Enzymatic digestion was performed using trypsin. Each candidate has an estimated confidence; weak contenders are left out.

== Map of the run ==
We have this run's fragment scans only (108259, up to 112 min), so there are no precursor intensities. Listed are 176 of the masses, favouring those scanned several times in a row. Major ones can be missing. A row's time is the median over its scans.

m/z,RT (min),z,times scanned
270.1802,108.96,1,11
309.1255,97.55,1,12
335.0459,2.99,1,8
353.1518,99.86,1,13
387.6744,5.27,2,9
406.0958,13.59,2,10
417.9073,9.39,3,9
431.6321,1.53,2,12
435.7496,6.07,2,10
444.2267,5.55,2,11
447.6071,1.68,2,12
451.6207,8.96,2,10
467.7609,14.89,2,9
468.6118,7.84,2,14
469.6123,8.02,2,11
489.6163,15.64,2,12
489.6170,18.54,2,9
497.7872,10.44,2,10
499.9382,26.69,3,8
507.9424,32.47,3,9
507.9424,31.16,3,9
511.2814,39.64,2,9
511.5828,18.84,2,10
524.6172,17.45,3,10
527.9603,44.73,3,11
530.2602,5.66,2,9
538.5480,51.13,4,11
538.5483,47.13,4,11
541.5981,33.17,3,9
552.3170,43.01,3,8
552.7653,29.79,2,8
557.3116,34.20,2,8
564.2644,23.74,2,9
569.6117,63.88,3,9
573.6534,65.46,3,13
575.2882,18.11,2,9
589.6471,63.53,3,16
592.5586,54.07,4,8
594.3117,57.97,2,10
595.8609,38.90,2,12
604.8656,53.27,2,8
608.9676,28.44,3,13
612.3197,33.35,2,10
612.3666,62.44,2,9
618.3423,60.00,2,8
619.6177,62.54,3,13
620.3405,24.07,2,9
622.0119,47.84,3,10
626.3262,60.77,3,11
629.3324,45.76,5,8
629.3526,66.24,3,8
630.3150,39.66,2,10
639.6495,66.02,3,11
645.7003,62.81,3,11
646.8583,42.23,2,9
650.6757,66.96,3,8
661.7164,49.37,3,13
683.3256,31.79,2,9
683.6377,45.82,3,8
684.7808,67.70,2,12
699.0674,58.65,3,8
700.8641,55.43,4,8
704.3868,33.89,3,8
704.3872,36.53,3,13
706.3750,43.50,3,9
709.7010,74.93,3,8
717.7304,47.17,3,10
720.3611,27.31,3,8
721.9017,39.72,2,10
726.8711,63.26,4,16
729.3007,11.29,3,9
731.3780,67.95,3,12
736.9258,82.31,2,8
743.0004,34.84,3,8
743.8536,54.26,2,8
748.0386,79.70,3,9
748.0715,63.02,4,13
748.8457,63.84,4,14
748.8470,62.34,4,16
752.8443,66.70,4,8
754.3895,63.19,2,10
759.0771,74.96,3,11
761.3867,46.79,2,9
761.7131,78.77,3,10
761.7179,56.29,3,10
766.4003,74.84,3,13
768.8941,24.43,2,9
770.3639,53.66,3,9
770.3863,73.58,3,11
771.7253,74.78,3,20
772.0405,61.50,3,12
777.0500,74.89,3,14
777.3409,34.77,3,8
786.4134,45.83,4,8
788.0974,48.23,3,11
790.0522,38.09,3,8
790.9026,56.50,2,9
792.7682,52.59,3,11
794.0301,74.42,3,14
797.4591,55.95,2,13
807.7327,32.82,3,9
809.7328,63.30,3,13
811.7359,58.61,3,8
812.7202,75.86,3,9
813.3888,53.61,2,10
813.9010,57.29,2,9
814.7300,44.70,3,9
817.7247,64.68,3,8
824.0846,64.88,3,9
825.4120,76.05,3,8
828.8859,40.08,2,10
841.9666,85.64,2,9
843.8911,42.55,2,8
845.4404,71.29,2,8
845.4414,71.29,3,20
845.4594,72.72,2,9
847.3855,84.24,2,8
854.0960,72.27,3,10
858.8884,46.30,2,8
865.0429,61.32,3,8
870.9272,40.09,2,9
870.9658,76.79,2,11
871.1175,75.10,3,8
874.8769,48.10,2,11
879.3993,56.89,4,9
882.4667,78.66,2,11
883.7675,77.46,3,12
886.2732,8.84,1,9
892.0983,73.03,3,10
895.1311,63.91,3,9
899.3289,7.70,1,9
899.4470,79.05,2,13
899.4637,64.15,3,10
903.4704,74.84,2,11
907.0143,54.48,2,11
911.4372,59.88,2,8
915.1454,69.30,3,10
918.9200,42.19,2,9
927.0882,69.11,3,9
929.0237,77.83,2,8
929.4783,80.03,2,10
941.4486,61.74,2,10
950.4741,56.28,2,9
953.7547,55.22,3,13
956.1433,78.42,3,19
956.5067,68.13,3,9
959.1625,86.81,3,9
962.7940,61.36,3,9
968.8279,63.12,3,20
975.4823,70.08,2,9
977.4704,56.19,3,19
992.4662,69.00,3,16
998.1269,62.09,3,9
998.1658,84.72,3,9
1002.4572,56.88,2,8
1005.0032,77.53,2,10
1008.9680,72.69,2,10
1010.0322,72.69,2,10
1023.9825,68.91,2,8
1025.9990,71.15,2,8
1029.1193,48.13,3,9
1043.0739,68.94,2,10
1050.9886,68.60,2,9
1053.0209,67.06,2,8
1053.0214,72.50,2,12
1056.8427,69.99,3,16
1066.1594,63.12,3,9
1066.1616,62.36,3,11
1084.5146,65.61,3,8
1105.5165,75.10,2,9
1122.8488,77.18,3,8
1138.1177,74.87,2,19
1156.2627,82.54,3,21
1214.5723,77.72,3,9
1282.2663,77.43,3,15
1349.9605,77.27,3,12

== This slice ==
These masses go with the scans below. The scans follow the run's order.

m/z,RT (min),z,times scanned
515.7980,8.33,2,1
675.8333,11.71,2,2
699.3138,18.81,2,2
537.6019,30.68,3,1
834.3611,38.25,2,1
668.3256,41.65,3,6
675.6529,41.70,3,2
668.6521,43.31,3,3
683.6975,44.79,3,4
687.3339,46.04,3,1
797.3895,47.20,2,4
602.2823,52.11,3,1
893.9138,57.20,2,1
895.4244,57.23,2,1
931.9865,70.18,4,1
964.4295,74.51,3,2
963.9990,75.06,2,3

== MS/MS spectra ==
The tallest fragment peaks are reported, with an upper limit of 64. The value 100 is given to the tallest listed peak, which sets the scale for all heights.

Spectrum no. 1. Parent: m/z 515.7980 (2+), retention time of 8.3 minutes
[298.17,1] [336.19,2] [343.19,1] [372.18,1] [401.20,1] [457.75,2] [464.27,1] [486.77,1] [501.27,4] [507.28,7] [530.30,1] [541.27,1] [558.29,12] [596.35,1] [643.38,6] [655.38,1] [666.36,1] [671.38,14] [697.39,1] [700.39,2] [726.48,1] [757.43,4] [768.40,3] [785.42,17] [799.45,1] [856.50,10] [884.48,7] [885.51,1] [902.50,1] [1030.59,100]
What each peak is: 501.27 -> b5, 558.29 -> b6 +G, 671.38 -> b7 +L, 336.19 -> b7^2, 785.42 -> b8 +N, 884.48 -> b9 +V, 343.19 -> y3-NH3, 799.45 -> y8-H2O, 856.50 -> y9-H2O, 541.27 -> b6-NH3, 768.40 -> b8-NH3, 530.30 -> a6, 643.38 -> a7, 757.43 -> a8, 507.28 -> parent-NH3^2, 1030.59 -> parent
Proposed peptide: RGLSSGLNVK (prob. 99%)

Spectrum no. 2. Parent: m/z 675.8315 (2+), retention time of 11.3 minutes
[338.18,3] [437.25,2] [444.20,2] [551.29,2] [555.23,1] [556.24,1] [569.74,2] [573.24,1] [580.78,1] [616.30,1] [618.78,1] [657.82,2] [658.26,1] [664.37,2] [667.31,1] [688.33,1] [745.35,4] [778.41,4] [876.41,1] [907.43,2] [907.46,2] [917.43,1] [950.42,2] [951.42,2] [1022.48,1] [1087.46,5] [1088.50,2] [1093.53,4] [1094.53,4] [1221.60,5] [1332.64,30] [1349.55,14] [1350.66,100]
What each peak is: 338.18 -> y2 +YR, 437.25 -> y3 +V, 551.29 -> y4 +N, 664.37 -> y5 +L, 778.41 -> y6 +N, 907.46 -> y7 +E, 1022.48 -> y8 +D, 1093.53 -> y9 +A, 1221.60 -> y10 +K, 444.20 -> b4, 573.24 -> b5 +E, 555.23 -> b5-H2O, 667.31 -> parent-NH3^2, 1350.66 -> parent, 1094.53 -> y9 isotope
Proposed peptide: EKADENLNVYR (prob. 90%)

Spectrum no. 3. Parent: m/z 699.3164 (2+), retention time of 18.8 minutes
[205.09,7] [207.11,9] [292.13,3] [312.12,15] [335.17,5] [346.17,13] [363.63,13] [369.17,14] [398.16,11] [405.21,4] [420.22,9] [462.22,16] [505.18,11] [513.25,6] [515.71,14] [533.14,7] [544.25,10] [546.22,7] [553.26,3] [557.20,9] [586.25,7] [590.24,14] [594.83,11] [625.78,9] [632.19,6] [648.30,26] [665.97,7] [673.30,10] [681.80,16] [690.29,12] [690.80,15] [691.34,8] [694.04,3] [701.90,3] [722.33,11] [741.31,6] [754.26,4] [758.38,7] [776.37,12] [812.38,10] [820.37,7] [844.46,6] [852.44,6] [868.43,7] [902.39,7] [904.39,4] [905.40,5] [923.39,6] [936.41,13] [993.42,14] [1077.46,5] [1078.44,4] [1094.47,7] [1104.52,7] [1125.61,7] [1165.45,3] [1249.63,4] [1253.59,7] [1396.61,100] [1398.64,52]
What each peak is: 420.22 -> y3 +C(+57.02)LK, 648.30 -> y5 +NN, 776.37 -> y6 +Q, 936.41 -> y7 +C(+57.02), 993.42 -> y8 +G, 1094.47 -> y9 +T, 625.78 -> y11^2 +GV, 405.21 -> b4, 462.22 -> b5 +G, 1077.46 -> y9-NH3, 690.80 -> parent-NH3^2
Proposed peptide: FGVTGC(+57.02)QNNC(+57.02)LK (prob. 99%)

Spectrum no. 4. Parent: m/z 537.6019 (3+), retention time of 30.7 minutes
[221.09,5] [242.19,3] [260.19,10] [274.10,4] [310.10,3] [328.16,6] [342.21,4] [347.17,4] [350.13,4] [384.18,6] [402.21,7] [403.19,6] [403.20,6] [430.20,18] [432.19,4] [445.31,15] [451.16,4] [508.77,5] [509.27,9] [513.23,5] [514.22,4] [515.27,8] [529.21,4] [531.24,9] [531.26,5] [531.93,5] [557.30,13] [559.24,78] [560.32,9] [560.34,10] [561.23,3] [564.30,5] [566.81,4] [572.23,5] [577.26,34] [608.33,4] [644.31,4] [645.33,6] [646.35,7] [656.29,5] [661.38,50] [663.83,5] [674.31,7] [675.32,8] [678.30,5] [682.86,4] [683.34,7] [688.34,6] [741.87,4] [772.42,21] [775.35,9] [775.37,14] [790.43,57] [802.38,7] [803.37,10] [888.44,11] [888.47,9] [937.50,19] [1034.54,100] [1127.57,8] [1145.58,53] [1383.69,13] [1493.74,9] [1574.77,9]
What each peak is: 260.19 -> y2 +IK, 445.31 -> y4 +GK, 560.34 -> y5 +D, 661.38 -> y6 +T, 790.43 -> y7 +E, 937.50 -> y8 +F, 1034.54 -> y9 +P, 663.83 -> y11^2 +YE, 741.87 -> y13^2 +VG, 577.26 -> b5, 674.31 -> b6 +P, 772.42 -> y7-H2O, 508.77 -> y9-H2O^2, 1145.58 -> y10-H2O, 683.34 -> y12-H2O^2, 430.20 -> b4-H2O, 559.24 -> b5-H2O, 656.29 -> b6-H2O, 803.37 -> b7-H2O, 531.93 -> parent-NH3^3, 274.10 -> internal TDG, 350.13 -> internal GYE
Proposed peptide: QVGYEPFETDGKIK (prob. 99%)

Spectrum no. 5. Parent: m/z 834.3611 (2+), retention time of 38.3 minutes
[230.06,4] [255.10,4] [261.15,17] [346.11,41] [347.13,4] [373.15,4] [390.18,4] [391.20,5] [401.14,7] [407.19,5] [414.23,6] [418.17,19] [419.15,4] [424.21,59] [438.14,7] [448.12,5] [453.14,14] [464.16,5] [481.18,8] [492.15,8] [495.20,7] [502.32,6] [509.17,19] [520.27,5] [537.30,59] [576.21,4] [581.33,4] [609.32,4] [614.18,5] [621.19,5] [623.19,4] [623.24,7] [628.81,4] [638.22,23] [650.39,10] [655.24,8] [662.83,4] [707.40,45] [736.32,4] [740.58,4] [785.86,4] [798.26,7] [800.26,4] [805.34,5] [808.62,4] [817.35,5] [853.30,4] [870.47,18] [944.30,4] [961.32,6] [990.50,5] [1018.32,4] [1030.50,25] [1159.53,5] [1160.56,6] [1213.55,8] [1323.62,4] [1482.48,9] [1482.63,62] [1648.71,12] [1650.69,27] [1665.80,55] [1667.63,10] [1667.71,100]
What each peak is: 261.15 -> y2 +NK, 424.21 -> y3 +Y, 537.30 -> y4 +I, 650.39 -> y5 +I, 707.40 -> y6 +G, 870.47 -> y7 +Y, 1030.50 -> y8 +C(+57.02), 1159.53 -> y9 +E, 1482.63 -> y11 +C(+57.02)Y, 346.11 -> b3 +ANC(+57.02), 509.17 -> b4 +Y, 638.22 -> b5 +E, 798.26 -> b6 +C(+57.02), 961.32 -> b7 +Y, 1018.32 -> b8 +G, 407.19 -> y3-NH3, 520.27 -> y4-NH3, 492.15 -> b4-NH3, 621.19 -> b5-NH3, 944.30 -> b7-NH3, 481.18 -> a4, 1667.71 -> parent, 391.20 -> internal IYN, 438.14 -> internal NC(+57.02)Y
Proposed peptide: ANC(+57.02)YEC(+57.02)YGIIYNK (prob. 99%)

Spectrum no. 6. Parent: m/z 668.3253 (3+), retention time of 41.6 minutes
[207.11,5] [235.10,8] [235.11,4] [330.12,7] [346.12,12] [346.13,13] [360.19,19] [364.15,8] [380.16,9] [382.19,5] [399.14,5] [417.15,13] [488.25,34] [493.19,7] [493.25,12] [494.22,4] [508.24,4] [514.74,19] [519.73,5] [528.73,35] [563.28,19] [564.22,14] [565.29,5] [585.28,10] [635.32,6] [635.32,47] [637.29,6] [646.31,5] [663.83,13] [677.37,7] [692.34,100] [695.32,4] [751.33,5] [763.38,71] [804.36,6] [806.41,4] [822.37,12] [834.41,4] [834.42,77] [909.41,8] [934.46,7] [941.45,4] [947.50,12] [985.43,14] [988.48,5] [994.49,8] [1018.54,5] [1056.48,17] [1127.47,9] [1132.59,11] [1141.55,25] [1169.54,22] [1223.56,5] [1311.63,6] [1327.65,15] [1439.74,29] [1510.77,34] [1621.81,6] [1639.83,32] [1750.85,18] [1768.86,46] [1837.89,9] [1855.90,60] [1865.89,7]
What each peak is: 360.19 -> y3 +GQR, 488.25 -> y4 +Q, 635.32 -> y5 +F, 692.34 -> y6 +G, 763.38 -> y7 +A, 382.19 -> y7^2, 834.42 -> y8 +A, 947.50 -> y9 +L, 1018.54 -> y10 +A, 1132.59 -> y11 +N, 663.83 -> y13^2 +GH, 1439.74 -> y14 +I, 1510.77 -> y15 +A, 1639.83 -> y16 +E, 1768.86 -> y17 +E, 1855.90 -> y18 +S, 235.11 -> b2 +FS, 364.15 -> b3 +E, 493.19 -> b4 +E, 564.22 -> b5 +A, 985.43 -> b9, 1056.48 -> b10 +A, 528.73 -> b10^2, 1169.54 -> b11 +L, 585.28 -> b11^2, 1311.63 -> b13 +AA, 822.37 -> b16^2 +GFQ, 1621.81 -> y16-H2O, 1750.85 -> y17-H2O, 1837.89 -> y18-H2O, 346.13 -> b3-H2O, 519.73 -> b10-H2O^2, 1223.56 -> b12-NH3, 1141.55 -> a11, 417.15 -> internal SEEA
Proposed peptide: FSEEAIGHNALAAGFQGQR (prob. 99%)

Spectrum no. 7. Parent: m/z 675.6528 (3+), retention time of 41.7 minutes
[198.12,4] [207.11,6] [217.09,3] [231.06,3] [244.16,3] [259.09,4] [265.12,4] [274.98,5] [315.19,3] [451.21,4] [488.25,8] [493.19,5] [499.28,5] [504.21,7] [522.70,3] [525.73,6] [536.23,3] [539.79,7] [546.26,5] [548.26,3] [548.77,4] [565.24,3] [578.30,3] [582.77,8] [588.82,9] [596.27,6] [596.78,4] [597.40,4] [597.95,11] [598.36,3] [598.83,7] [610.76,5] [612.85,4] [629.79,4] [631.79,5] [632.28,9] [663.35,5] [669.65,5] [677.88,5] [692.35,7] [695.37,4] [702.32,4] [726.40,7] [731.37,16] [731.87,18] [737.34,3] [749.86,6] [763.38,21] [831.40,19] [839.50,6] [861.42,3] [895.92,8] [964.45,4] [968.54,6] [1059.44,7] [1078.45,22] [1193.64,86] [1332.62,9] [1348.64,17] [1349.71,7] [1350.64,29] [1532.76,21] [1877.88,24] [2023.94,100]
What each peak is: nothing assigned
Proposed peptide: none found

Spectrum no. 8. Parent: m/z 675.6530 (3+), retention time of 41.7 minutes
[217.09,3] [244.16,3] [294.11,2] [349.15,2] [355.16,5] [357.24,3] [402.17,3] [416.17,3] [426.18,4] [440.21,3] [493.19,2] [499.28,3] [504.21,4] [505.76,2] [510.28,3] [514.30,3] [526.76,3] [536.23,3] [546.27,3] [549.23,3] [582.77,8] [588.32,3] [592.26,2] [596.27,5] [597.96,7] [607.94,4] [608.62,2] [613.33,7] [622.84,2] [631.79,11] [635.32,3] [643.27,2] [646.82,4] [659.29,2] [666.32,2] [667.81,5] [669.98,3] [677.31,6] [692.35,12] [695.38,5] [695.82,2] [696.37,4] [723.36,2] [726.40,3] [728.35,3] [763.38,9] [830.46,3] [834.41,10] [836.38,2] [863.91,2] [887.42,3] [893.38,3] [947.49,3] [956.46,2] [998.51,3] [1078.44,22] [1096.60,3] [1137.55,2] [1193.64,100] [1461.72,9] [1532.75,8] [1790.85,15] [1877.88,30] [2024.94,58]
What each peak is: nothing assigned
Proposed peptide: no confident match

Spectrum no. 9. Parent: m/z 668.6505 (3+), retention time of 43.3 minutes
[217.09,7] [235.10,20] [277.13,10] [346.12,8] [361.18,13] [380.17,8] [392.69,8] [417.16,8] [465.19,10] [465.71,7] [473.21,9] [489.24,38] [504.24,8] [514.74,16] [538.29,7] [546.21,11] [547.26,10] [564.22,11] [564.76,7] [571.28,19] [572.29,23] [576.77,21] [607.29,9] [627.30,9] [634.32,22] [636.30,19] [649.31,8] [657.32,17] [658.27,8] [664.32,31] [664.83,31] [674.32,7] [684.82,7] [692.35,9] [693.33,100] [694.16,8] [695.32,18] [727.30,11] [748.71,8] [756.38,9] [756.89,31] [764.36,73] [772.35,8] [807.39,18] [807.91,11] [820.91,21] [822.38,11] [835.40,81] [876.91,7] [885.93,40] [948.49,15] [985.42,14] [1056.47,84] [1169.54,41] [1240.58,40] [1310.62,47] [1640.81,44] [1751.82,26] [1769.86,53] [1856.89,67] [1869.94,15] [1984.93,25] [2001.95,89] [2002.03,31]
Compared with scan 6, the neutral mass is about 0.98 Da heavier. Shared peaks include scan 6's b2, b5, b9, b10, b11 and b16^2. Shifted by that mass: that scan's y3 to 361.18, y4 to 489.24, y5 to 636.30, y6 to 693.33, y7 to 764.36.
What each peak is: 361.18 -> y3 +GQ(+0.98)R, 489.24 -> y4 +Q, 636.30 -> y5 +F, 693.33 -> y6 +G, 764.36 -> y7 +A, 835.40 -> y8 +A, 948.49 -> y9 +L, 664.32 -> y13^2, 756.38 -> y15^2 +AI, 1640.81 -> y16 +E, 820.91 -> y16^2, 1769.86 -> y17 +E, 1856.89 -> y18 +S, 235.10 -> b2 +FS, 564.22 -> b5 +EEA, 985.42 -> b9, 1056.47 -> b10 +A, 1169.54 -> b11 +L, 1240.58 -> b12 +A, 684.82 -> b14^2 +AG, 822.38 -> b16^2 +FQ, 627.30 -> y12-NH3^2, 1310.62 -> y13-NH3, 1751.82 -> y17-H2O, 876.91 -> y17-NH3^2, 546.21 -> b5-H2O, 576.77 -> b11-NH3^2, 346.12 -> internal SEE, 417.16 -> internal SEEA, 664.83 -> y13^2 isotope
Proposed peptide: FSEEAIGHNALAAGFQGQ(+0.98)R (prob. 90%)

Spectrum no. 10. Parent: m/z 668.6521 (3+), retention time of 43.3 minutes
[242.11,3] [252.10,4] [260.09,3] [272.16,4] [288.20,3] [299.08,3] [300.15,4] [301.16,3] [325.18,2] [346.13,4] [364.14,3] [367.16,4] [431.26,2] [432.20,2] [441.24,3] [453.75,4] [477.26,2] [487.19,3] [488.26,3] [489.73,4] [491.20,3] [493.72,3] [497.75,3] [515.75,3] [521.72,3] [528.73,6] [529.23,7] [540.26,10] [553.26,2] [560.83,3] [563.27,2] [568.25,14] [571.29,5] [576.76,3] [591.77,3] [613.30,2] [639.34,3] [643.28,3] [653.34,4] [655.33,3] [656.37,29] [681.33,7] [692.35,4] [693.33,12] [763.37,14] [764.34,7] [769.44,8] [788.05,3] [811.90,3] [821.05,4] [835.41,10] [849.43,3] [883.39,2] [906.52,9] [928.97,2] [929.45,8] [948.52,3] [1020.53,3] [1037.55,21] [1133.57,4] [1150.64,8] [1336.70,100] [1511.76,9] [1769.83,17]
Against scan 6, the neutral mass is about 0.98 Da heavier. Shared peaks include that scan's y4, y6 and y7. Moved by the same mass, divided by the ion's charge: scan 6's b10^2 to 529.23, y11 to 1133.57, y15 to 1511.76, y17 to 1769.83.
What each peak is: 488.26 -> y4, 692.35 -> y6 +GF, 763.37 -> y7 +A, 1133.57 -> y11, 1511.76 -> y15, 1769.83 -> y17 +EE, 928.97 -> y18^2 +S, 493.72 -> b9^2, 529.23 -> b10^2 +A, 811.90 -> y16-H2O^2, 346.13 -> b3-H2O, 576.76 -> b11-H2O^2
Proposed peptide: FSEEAIGHN(+0.98)ALAAGFQGQR (prob. 85%)

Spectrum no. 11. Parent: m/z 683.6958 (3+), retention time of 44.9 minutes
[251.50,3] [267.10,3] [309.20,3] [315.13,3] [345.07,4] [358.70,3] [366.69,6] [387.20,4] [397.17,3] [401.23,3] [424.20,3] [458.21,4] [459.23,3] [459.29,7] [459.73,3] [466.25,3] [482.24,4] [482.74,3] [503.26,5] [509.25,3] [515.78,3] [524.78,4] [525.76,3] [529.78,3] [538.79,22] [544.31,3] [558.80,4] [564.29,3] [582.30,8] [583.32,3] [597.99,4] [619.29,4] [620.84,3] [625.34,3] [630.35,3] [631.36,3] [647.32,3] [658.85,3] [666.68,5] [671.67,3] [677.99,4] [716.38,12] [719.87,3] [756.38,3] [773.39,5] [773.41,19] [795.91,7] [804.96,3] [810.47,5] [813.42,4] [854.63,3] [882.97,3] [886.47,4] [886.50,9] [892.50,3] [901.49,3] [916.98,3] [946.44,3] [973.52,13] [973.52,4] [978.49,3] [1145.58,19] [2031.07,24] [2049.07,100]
What each peak is: 459.29 -> y4, 716.38 -> y6 +QE, 358.70 -> y6^2, 773.41 -> y7 +G, 387.20 -> y7^2, 886.50 -> y8 +I, 973.52 -> y9 +S, 267.10 -> b2 +EH, 482.24 -> b9^2, 538.79 -> b10^2 +L, 582.30 -> b11^2 +S, 795.91 -> b15^2, 756.38 -> y7-NH3, 366.69 -> b7-NH3^2, 424.20 -> b8-NH3^2, 946.44 -> b9-NH3, 529.78 -> b10-H2O^2, 1145.58 -> b11-H2O, 630.35 -> b12-NH3^2, 658.85 -> b13-NH3^2, 2049.07 -> parent, 315.13 -> internal GQE
Proposed peptide: EHVAKPSDVLSIGQEIQAK (prob. 90%)

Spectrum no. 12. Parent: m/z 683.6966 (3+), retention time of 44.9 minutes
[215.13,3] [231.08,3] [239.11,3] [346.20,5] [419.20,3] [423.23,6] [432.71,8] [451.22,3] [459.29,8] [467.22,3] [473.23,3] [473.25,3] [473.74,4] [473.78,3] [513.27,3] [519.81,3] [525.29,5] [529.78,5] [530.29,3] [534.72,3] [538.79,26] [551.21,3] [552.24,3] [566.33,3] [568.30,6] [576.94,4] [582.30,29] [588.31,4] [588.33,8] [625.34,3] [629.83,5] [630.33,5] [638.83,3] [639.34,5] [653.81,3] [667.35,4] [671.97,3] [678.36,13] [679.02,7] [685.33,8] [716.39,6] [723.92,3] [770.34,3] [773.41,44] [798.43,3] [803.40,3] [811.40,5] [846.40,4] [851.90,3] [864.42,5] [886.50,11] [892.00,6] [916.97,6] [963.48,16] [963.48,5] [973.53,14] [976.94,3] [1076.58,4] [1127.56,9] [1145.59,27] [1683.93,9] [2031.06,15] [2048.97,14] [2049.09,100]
Same precursor as scan 11 and at about the same time. Shared peaks include that scan's b10^2, b11^2, y4, y6, y7, y8 and y9.
What each peak is: 346.20 -> y3 +QAK, 459.29 -> y4 +I, 588.33 -> y5 +E, 716.39 -> y6 +Q, 773.41 -> y7 +G, 886.50 -> y8 +I, 973.53 -> y9 +S, 1683.93 -> y16, 892.00 -> y17^2 +V, 864.42 -> b8, 432.71 -> b8^2, 963.48 -> b9 +V, 1076.58 -> b10 +L, 538.79 -> b10^2, 582.30 -> b11^2 +S, 638.83 -> b12^2 +I, 667.35 -> b13^2 +G, 798.43 -> y15-NH3^2, 419.20 -> b4-H2O, 846.40 -> b8-H2O, 473.25 -> b9-H2O^2, 473.74 -> b9-NH3^2, 529.78 -> b10-H2O^2, 1145.59 -> b11-H2O, 629.83 -> b12-H2O^2, 630.33 -> b12-NH3^2, 239.11 -> a2, 2049.09 -> parent
Proposed peptide: EHVAKPSDVLSIGQEIQAK (prob. 99%)

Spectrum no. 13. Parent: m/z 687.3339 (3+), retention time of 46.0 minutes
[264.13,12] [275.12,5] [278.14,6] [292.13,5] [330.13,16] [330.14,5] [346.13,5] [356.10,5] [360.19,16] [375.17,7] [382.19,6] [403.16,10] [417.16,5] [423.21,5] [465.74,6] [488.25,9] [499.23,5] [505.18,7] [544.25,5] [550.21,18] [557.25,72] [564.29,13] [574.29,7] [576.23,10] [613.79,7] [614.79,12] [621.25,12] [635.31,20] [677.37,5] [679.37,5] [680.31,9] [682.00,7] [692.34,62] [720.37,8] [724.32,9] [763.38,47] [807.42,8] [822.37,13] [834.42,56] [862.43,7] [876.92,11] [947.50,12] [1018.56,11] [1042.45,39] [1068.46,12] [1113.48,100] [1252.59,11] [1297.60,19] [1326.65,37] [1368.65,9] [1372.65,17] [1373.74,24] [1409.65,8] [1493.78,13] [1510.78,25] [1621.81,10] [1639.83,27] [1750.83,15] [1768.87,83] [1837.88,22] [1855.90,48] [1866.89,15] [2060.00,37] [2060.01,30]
Relative to scan 6, this peptide measures about 57.03 Da heavier. Recurring here: that scan's y7, y7^2, y8, y9, y15, y16, y17 and y18. Shifted by that mass, divided by the ion's charge: scan 6's b4 to 550.21, b5 to 621.25, b9 to 1042.45, b10 to 1113.48, b10^2 to 557.25.
What each peak is: 360.19 -> y3 +GQR, 488.25 -> y4 +Q, 635.31 -> y5 +F, 692.34 -> y6 +G, 763.38 -> y7 +A, 382.19 -> y7^2, 834.42 -> y8 +A, 947.50 -> y9 +L, 1326.65 -> y13, 720.37 -> y14^2 +I, 1510.78 -> y15 +A, 1639.83 -> y16 +E, 1768.87 -> y17 +E, 1855.90 -> y18 +S, 292.13 -> b2 +(+57.02)-FS, 550.21 -> b4 +EE, 621.25 -> b5 +A, 1042.45 -> b9, 1113.48 -> b10 +A, 557.25 -> b10^2, 613.79 -> b11^2 +L, 1297.60 -> b12 +A, 1368.65 -> b13 +A, 465.74 -> y9-NH3^2, 1252.59 -> y12-NH3, 1621.81 -> y16-H2O, 1750.83 -> y17-H2O, 1837.88 -> y18-H2O, 403.16 -> b3-H2O, 264.13 -> a2, 330.13 -> internal EEA, 417.16 -> internal SEEA
Proposed peptide: (+57.02)-FSEEAIGHNALAAGFQGQR (prob. 70%)

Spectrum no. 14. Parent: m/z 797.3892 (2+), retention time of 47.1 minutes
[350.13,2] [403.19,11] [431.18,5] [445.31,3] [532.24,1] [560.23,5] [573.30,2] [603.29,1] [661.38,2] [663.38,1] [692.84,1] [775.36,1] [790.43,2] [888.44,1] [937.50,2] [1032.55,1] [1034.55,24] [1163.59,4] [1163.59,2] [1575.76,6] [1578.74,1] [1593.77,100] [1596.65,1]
Compared with scan 4, this peptide measures about 17.02 Da lighter. Recurring here: scan 4's y4, y6, y7, y8 and y9. Moved by the same mass: scan 4's b5 to 560.23.
What each peak is: 445.31 -> y4, 661.38 -> y6 +TD, 790.43 -> y7 +E, 937.50 -> y8 +F, 1034.55 -> y9 +P, 1163.59 -> y10 +E, 431.18 -> b4, 560.23 -> b5 +E, 573.30 -> y10-H2O^2, 403.19 -> a4, 532.24 -> a5, 1593.77 -> parent
Proposed peptide: (-17.03)-QVGYEPFETDGKIK (prob. 90%)

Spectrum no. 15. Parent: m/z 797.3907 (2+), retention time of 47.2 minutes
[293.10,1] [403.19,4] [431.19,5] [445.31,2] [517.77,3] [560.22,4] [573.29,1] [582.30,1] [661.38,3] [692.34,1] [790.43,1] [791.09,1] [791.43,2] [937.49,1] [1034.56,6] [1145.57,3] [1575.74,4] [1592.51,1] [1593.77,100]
The same precursor as scan 14 and at about the same time. The peaks in common include that scan's b4, b5, y4, y6, y7, y8 and y9.
What each peak is: 445.31 -> y4, 661.38 -> y6 +TD, 790.43 -> y7 +E, 937.49 -> y8 +F, 1034.56 -> y9 +P, 517.77 -> y9^2, 582.30 -> y10^2 +E, 692.34 -> y12^2 +GY, 431.19 -> b4, 560.22 -> b5 +E, 1145.57 -> y10-H2O, 573.29 -> y10-H2O^2, 1593.77 -> parent
Proposed peptide: (-17.03)-QVGYEPFETDGKIK (prob. 99%)

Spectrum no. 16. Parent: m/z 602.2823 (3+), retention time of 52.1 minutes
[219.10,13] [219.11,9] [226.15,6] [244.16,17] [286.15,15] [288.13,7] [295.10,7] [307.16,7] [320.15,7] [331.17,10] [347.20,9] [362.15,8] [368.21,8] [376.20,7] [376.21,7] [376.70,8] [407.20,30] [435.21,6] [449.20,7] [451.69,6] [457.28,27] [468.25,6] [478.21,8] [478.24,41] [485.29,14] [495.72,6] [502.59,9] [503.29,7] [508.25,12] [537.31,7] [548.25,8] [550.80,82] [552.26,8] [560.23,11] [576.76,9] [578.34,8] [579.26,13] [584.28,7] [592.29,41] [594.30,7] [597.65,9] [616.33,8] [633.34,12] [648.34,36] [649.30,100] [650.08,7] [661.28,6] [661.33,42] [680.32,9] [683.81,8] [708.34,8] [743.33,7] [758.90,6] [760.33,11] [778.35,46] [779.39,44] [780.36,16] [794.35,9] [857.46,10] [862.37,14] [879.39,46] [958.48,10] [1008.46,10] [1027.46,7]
What each peak is: 407.20 -> y3 +TMR, 478.24 -> y4 +A, 592.29 -> y5 +N, 649.30 -> y6 +G, 778.35 -> y7 +E, 879.39 -> y8 +T, 579.26 -> y10^2 +MF, 485.29 -> b4, 648.34 -> b5 +Y, 779.39 -> b6 +M, 288.13 -> y5-NH3^2, 760.33 -> y7-H2O, 862.37 -> y8-NH3, 1008.46 -> y9-H2O, 794.35 -> y13-H2O^2, 368.21 -> b3-H2O, 468.25 -> b4-NH3, 286.15 -> internal WV
Proposed peptide: AKWVYMFTEGNATMR (prob. 99%)

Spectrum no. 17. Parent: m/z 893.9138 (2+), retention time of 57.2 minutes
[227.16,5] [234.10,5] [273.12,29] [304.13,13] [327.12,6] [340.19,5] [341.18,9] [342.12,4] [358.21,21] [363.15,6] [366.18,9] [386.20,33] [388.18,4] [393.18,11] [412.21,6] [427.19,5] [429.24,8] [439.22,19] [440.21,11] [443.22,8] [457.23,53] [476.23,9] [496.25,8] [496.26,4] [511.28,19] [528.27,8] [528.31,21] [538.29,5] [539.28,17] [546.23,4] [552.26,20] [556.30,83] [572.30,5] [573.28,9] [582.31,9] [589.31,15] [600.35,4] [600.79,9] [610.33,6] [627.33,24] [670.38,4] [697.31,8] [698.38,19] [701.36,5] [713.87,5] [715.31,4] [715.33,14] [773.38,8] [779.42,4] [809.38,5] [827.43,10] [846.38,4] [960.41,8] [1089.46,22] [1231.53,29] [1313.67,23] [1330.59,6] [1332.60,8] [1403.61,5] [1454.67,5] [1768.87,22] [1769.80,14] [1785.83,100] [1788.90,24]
What each peak is: 552.26 -> y4, 715.33 -> y5 +Y, 846.38 -> y6 +M, 960.41 -> y7 +N, 1089.46 -> y8 +E, 1231.53 -> y10 +AA, 1330.59 -> y11 +V, 273.12 -> b3 +GTN, 386.20 -> b4 +I, 457.23 -> b5 +A, 556.30 -> b6 +V, 627.33 -> b7 +A, 698.38 -> b8 +A, 827.43 -> b9 +E, 697.31 -> y5-H2O, 439.22 -> b5-H2O, 440.21 -> b5-NH3, 538.29 -> b6-H2O, 539.28 -> b6-NH3, 610.33 -> b7-NH3, 358.21 -> a4, 528.31 -> a6, 670.38 -> a8
Proposed peptide: GTNIAVAAENMYFEEK (prob. 99%)

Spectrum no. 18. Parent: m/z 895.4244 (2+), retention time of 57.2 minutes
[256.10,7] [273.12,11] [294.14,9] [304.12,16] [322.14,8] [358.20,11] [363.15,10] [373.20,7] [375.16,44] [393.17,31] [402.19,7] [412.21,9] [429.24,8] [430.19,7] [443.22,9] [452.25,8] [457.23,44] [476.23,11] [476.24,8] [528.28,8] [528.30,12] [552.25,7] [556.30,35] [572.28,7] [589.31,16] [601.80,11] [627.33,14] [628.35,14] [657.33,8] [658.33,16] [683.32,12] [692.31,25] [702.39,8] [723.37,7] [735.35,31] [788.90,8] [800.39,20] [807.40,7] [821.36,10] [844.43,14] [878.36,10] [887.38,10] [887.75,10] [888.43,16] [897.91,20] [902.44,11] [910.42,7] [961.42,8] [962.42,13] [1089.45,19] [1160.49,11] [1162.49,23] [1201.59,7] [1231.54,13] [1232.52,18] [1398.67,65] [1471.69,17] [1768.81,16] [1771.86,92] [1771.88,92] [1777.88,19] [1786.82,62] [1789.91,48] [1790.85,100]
What each peak is: 1089.45 -> y8, 1160.49 -> y9 +A, 1231.54 -> y10 +A, 273.12 -> b3 +GTN, 457.23 -> b5 +IA, 556.30 -> b6 +V, 692.31 -> y12-H2O^2, 429.24 -> a5, 1786.82 -> parent
Proposed peptide: GTNIAVAAENMYFEEK picked at isotope +3 (prob. 45%)

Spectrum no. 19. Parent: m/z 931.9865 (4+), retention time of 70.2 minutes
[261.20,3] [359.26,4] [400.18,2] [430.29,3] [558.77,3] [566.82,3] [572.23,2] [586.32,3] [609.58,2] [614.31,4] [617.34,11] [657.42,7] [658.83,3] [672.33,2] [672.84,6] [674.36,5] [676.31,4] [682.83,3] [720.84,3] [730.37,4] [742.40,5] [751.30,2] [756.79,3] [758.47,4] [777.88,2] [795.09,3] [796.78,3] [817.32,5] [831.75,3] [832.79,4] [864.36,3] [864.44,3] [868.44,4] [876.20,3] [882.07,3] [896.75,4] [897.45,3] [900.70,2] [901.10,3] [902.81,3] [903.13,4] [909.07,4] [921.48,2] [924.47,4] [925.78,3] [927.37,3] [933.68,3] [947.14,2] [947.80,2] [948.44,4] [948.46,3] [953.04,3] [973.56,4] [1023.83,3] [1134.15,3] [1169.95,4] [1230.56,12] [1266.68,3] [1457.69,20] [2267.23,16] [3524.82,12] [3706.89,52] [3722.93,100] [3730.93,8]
What each peak is: 359.26 -> y3 +VLK, 657.42 -> y7, 758.47 -> y8 +T, 973.56 -> y10 +SQ, 617.34 -> y12^2 +PY, 674.36 -> y13^2 +N, 2267.23 -> y21, 614.31 -> b6, 742.40 -> b7 +K, 558.77 -> b10^2 +DC(+57.02)V, 1230.56 -> b11 +N, 672.33 -> b12^2 +L, 1457.69 -> b13 +N, 777.88 -> b14^2 +P, 948.46 -> b17^2 +EVI, 720.84 -> b13-NH3^2, 586.32 -> a6, 400.18 -> internal VGEN, 672.84 -> b12^2 isotope
Proposed peptide: TVGENIKDC(+57.02)VNLNPEVIRPIDNPYSQTGGLAVLK picked at isotope +1 (prob. 90%)

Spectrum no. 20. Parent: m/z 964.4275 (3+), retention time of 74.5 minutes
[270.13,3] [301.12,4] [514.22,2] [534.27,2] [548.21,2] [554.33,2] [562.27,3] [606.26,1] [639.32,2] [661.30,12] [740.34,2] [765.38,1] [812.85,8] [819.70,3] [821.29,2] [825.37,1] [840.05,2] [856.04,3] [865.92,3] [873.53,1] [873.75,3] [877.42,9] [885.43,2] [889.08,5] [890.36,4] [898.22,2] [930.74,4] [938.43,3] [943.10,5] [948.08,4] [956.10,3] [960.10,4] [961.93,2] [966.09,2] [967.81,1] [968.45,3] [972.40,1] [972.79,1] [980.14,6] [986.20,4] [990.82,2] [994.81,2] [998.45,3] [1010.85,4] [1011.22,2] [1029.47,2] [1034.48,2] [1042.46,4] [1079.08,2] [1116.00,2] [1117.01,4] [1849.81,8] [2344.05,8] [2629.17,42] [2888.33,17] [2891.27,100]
What each peak is: 1034.48 -> y9, 812.85 -> y14^2, 1849.81 -> y16 +PQ, 1116.00 -> y19^2 +YFA, 2344.05 -> y20 +L, 2629.17 -> y23 +PGM, 548.21 -> b5, 661.30 -> b6 +L, 1042.46 -> b9 +YFA, 2891.27 -> parent, 562.27 -> internal PGMLY
Proposed peptide: FDPGMLYFAPQTWTSDDTDAAEREK (prob. 90%)

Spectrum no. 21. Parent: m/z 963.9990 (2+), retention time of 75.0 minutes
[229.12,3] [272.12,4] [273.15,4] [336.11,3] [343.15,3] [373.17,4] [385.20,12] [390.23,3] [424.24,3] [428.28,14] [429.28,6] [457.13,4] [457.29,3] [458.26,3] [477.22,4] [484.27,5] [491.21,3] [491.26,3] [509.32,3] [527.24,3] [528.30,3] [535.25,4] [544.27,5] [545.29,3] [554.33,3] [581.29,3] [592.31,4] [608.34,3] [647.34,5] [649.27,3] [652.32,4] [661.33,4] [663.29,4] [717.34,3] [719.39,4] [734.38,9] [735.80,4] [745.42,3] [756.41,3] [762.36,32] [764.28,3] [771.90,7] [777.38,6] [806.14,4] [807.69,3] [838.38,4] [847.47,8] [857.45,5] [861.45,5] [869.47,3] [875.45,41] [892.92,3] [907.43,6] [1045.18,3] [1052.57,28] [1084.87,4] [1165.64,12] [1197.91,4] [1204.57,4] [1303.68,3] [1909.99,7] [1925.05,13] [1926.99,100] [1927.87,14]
What each peak is: 428.28 -> y4, 1052.57 -> y10, 1165.64 -> y11 +L, 771.90 -> y14^2 +VDY, 229.12 -> b2 +LD, 385.20 -> b4 +GV, 484.27 -> b5 +V, 762.36 -> b7 +DY, 875.45 -> b8 +L, 581.29 -> b6-H2O, 857.45 -> b8-H2O, 1926.99 -> parent, 272.12 -> internal DGV
Proposed peptide: LDGVVDYLPSPEDVPAIK (prob. 80%)

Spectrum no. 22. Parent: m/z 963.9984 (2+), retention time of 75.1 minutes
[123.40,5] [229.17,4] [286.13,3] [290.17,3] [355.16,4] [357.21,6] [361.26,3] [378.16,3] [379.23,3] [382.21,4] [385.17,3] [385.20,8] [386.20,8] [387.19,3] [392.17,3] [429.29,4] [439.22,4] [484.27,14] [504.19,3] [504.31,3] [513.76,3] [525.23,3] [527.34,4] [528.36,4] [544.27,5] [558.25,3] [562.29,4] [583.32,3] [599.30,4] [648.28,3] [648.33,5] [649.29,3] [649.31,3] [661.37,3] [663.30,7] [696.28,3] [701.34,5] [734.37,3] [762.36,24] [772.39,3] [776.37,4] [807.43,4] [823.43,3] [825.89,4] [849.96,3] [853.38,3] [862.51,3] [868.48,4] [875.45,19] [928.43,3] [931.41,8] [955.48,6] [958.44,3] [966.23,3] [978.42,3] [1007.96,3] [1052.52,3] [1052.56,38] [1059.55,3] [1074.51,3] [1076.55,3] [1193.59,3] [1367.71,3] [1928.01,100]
What each peak is: 527.34 -> y5, 868.48 -> y8 +PED, 1052.56 -> y10 +PS, 583.32 -> y11^2 +L, 849.96 -> y16^2, 286.13 -> b3 +LDG, 385.20 -> b4 +V, 484.27 -> b5 +V, 599.30 -> b6 +D, 762.36 -> b7 +Y, 875.45 -> b8 +L, 1059.55 -> b10 +PS, 357.21 -> a4, 734.37 -> a7, 955.48 -> parent-NH3^2
Proposed peptide: LDGVVDYLPSPEDVPAIK (prob. 99%)

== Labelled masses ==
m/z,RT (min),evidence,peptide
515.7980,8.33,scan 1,RGLSSGLNVK
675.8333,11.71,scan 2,EKADENLNVYR
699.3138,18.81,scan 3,FGVTGC(+57.02)QNNC(+57.02)LK
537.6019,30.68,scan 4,QVGYEPFETDGKIK
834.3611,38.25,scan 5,ANC(+57.02)YEC(+57.02)YGIIYNK
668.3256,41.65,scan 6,FSEEAIGHNALAAGFQGQR
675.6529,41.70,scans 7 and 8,unknown
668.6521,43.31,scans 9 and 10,FSEEAIGHNALAAGFQGQ(+0.98)R
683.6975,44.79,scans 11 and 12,EHVAKPSDVLSIGQEIQAK
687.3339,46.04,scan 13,(+57.02)-FSEEAIGHNALAAGFQGQR (uncertain)
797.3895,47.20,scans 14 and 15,(-17.03)-QVGYEPFETDGKIK
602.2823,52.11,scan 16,AKWVYMFTEGNATMR
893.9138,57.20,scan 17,GTNIAVAAENMYFEEK
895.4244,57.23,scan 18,GTNIAVAAENMYFEEK picked at isotope +3 (only a guess)
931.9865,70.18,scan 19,TVGENIKDC(+57.02)VNLNPEVIRPIDNPYSQTGGLAVLK picked at isotope +1
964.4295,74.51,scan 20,FDPGMLYFAPQTWTSDDTDAAEREK
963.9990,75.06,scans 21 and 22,LDGVVDYLPSPEDVPAIK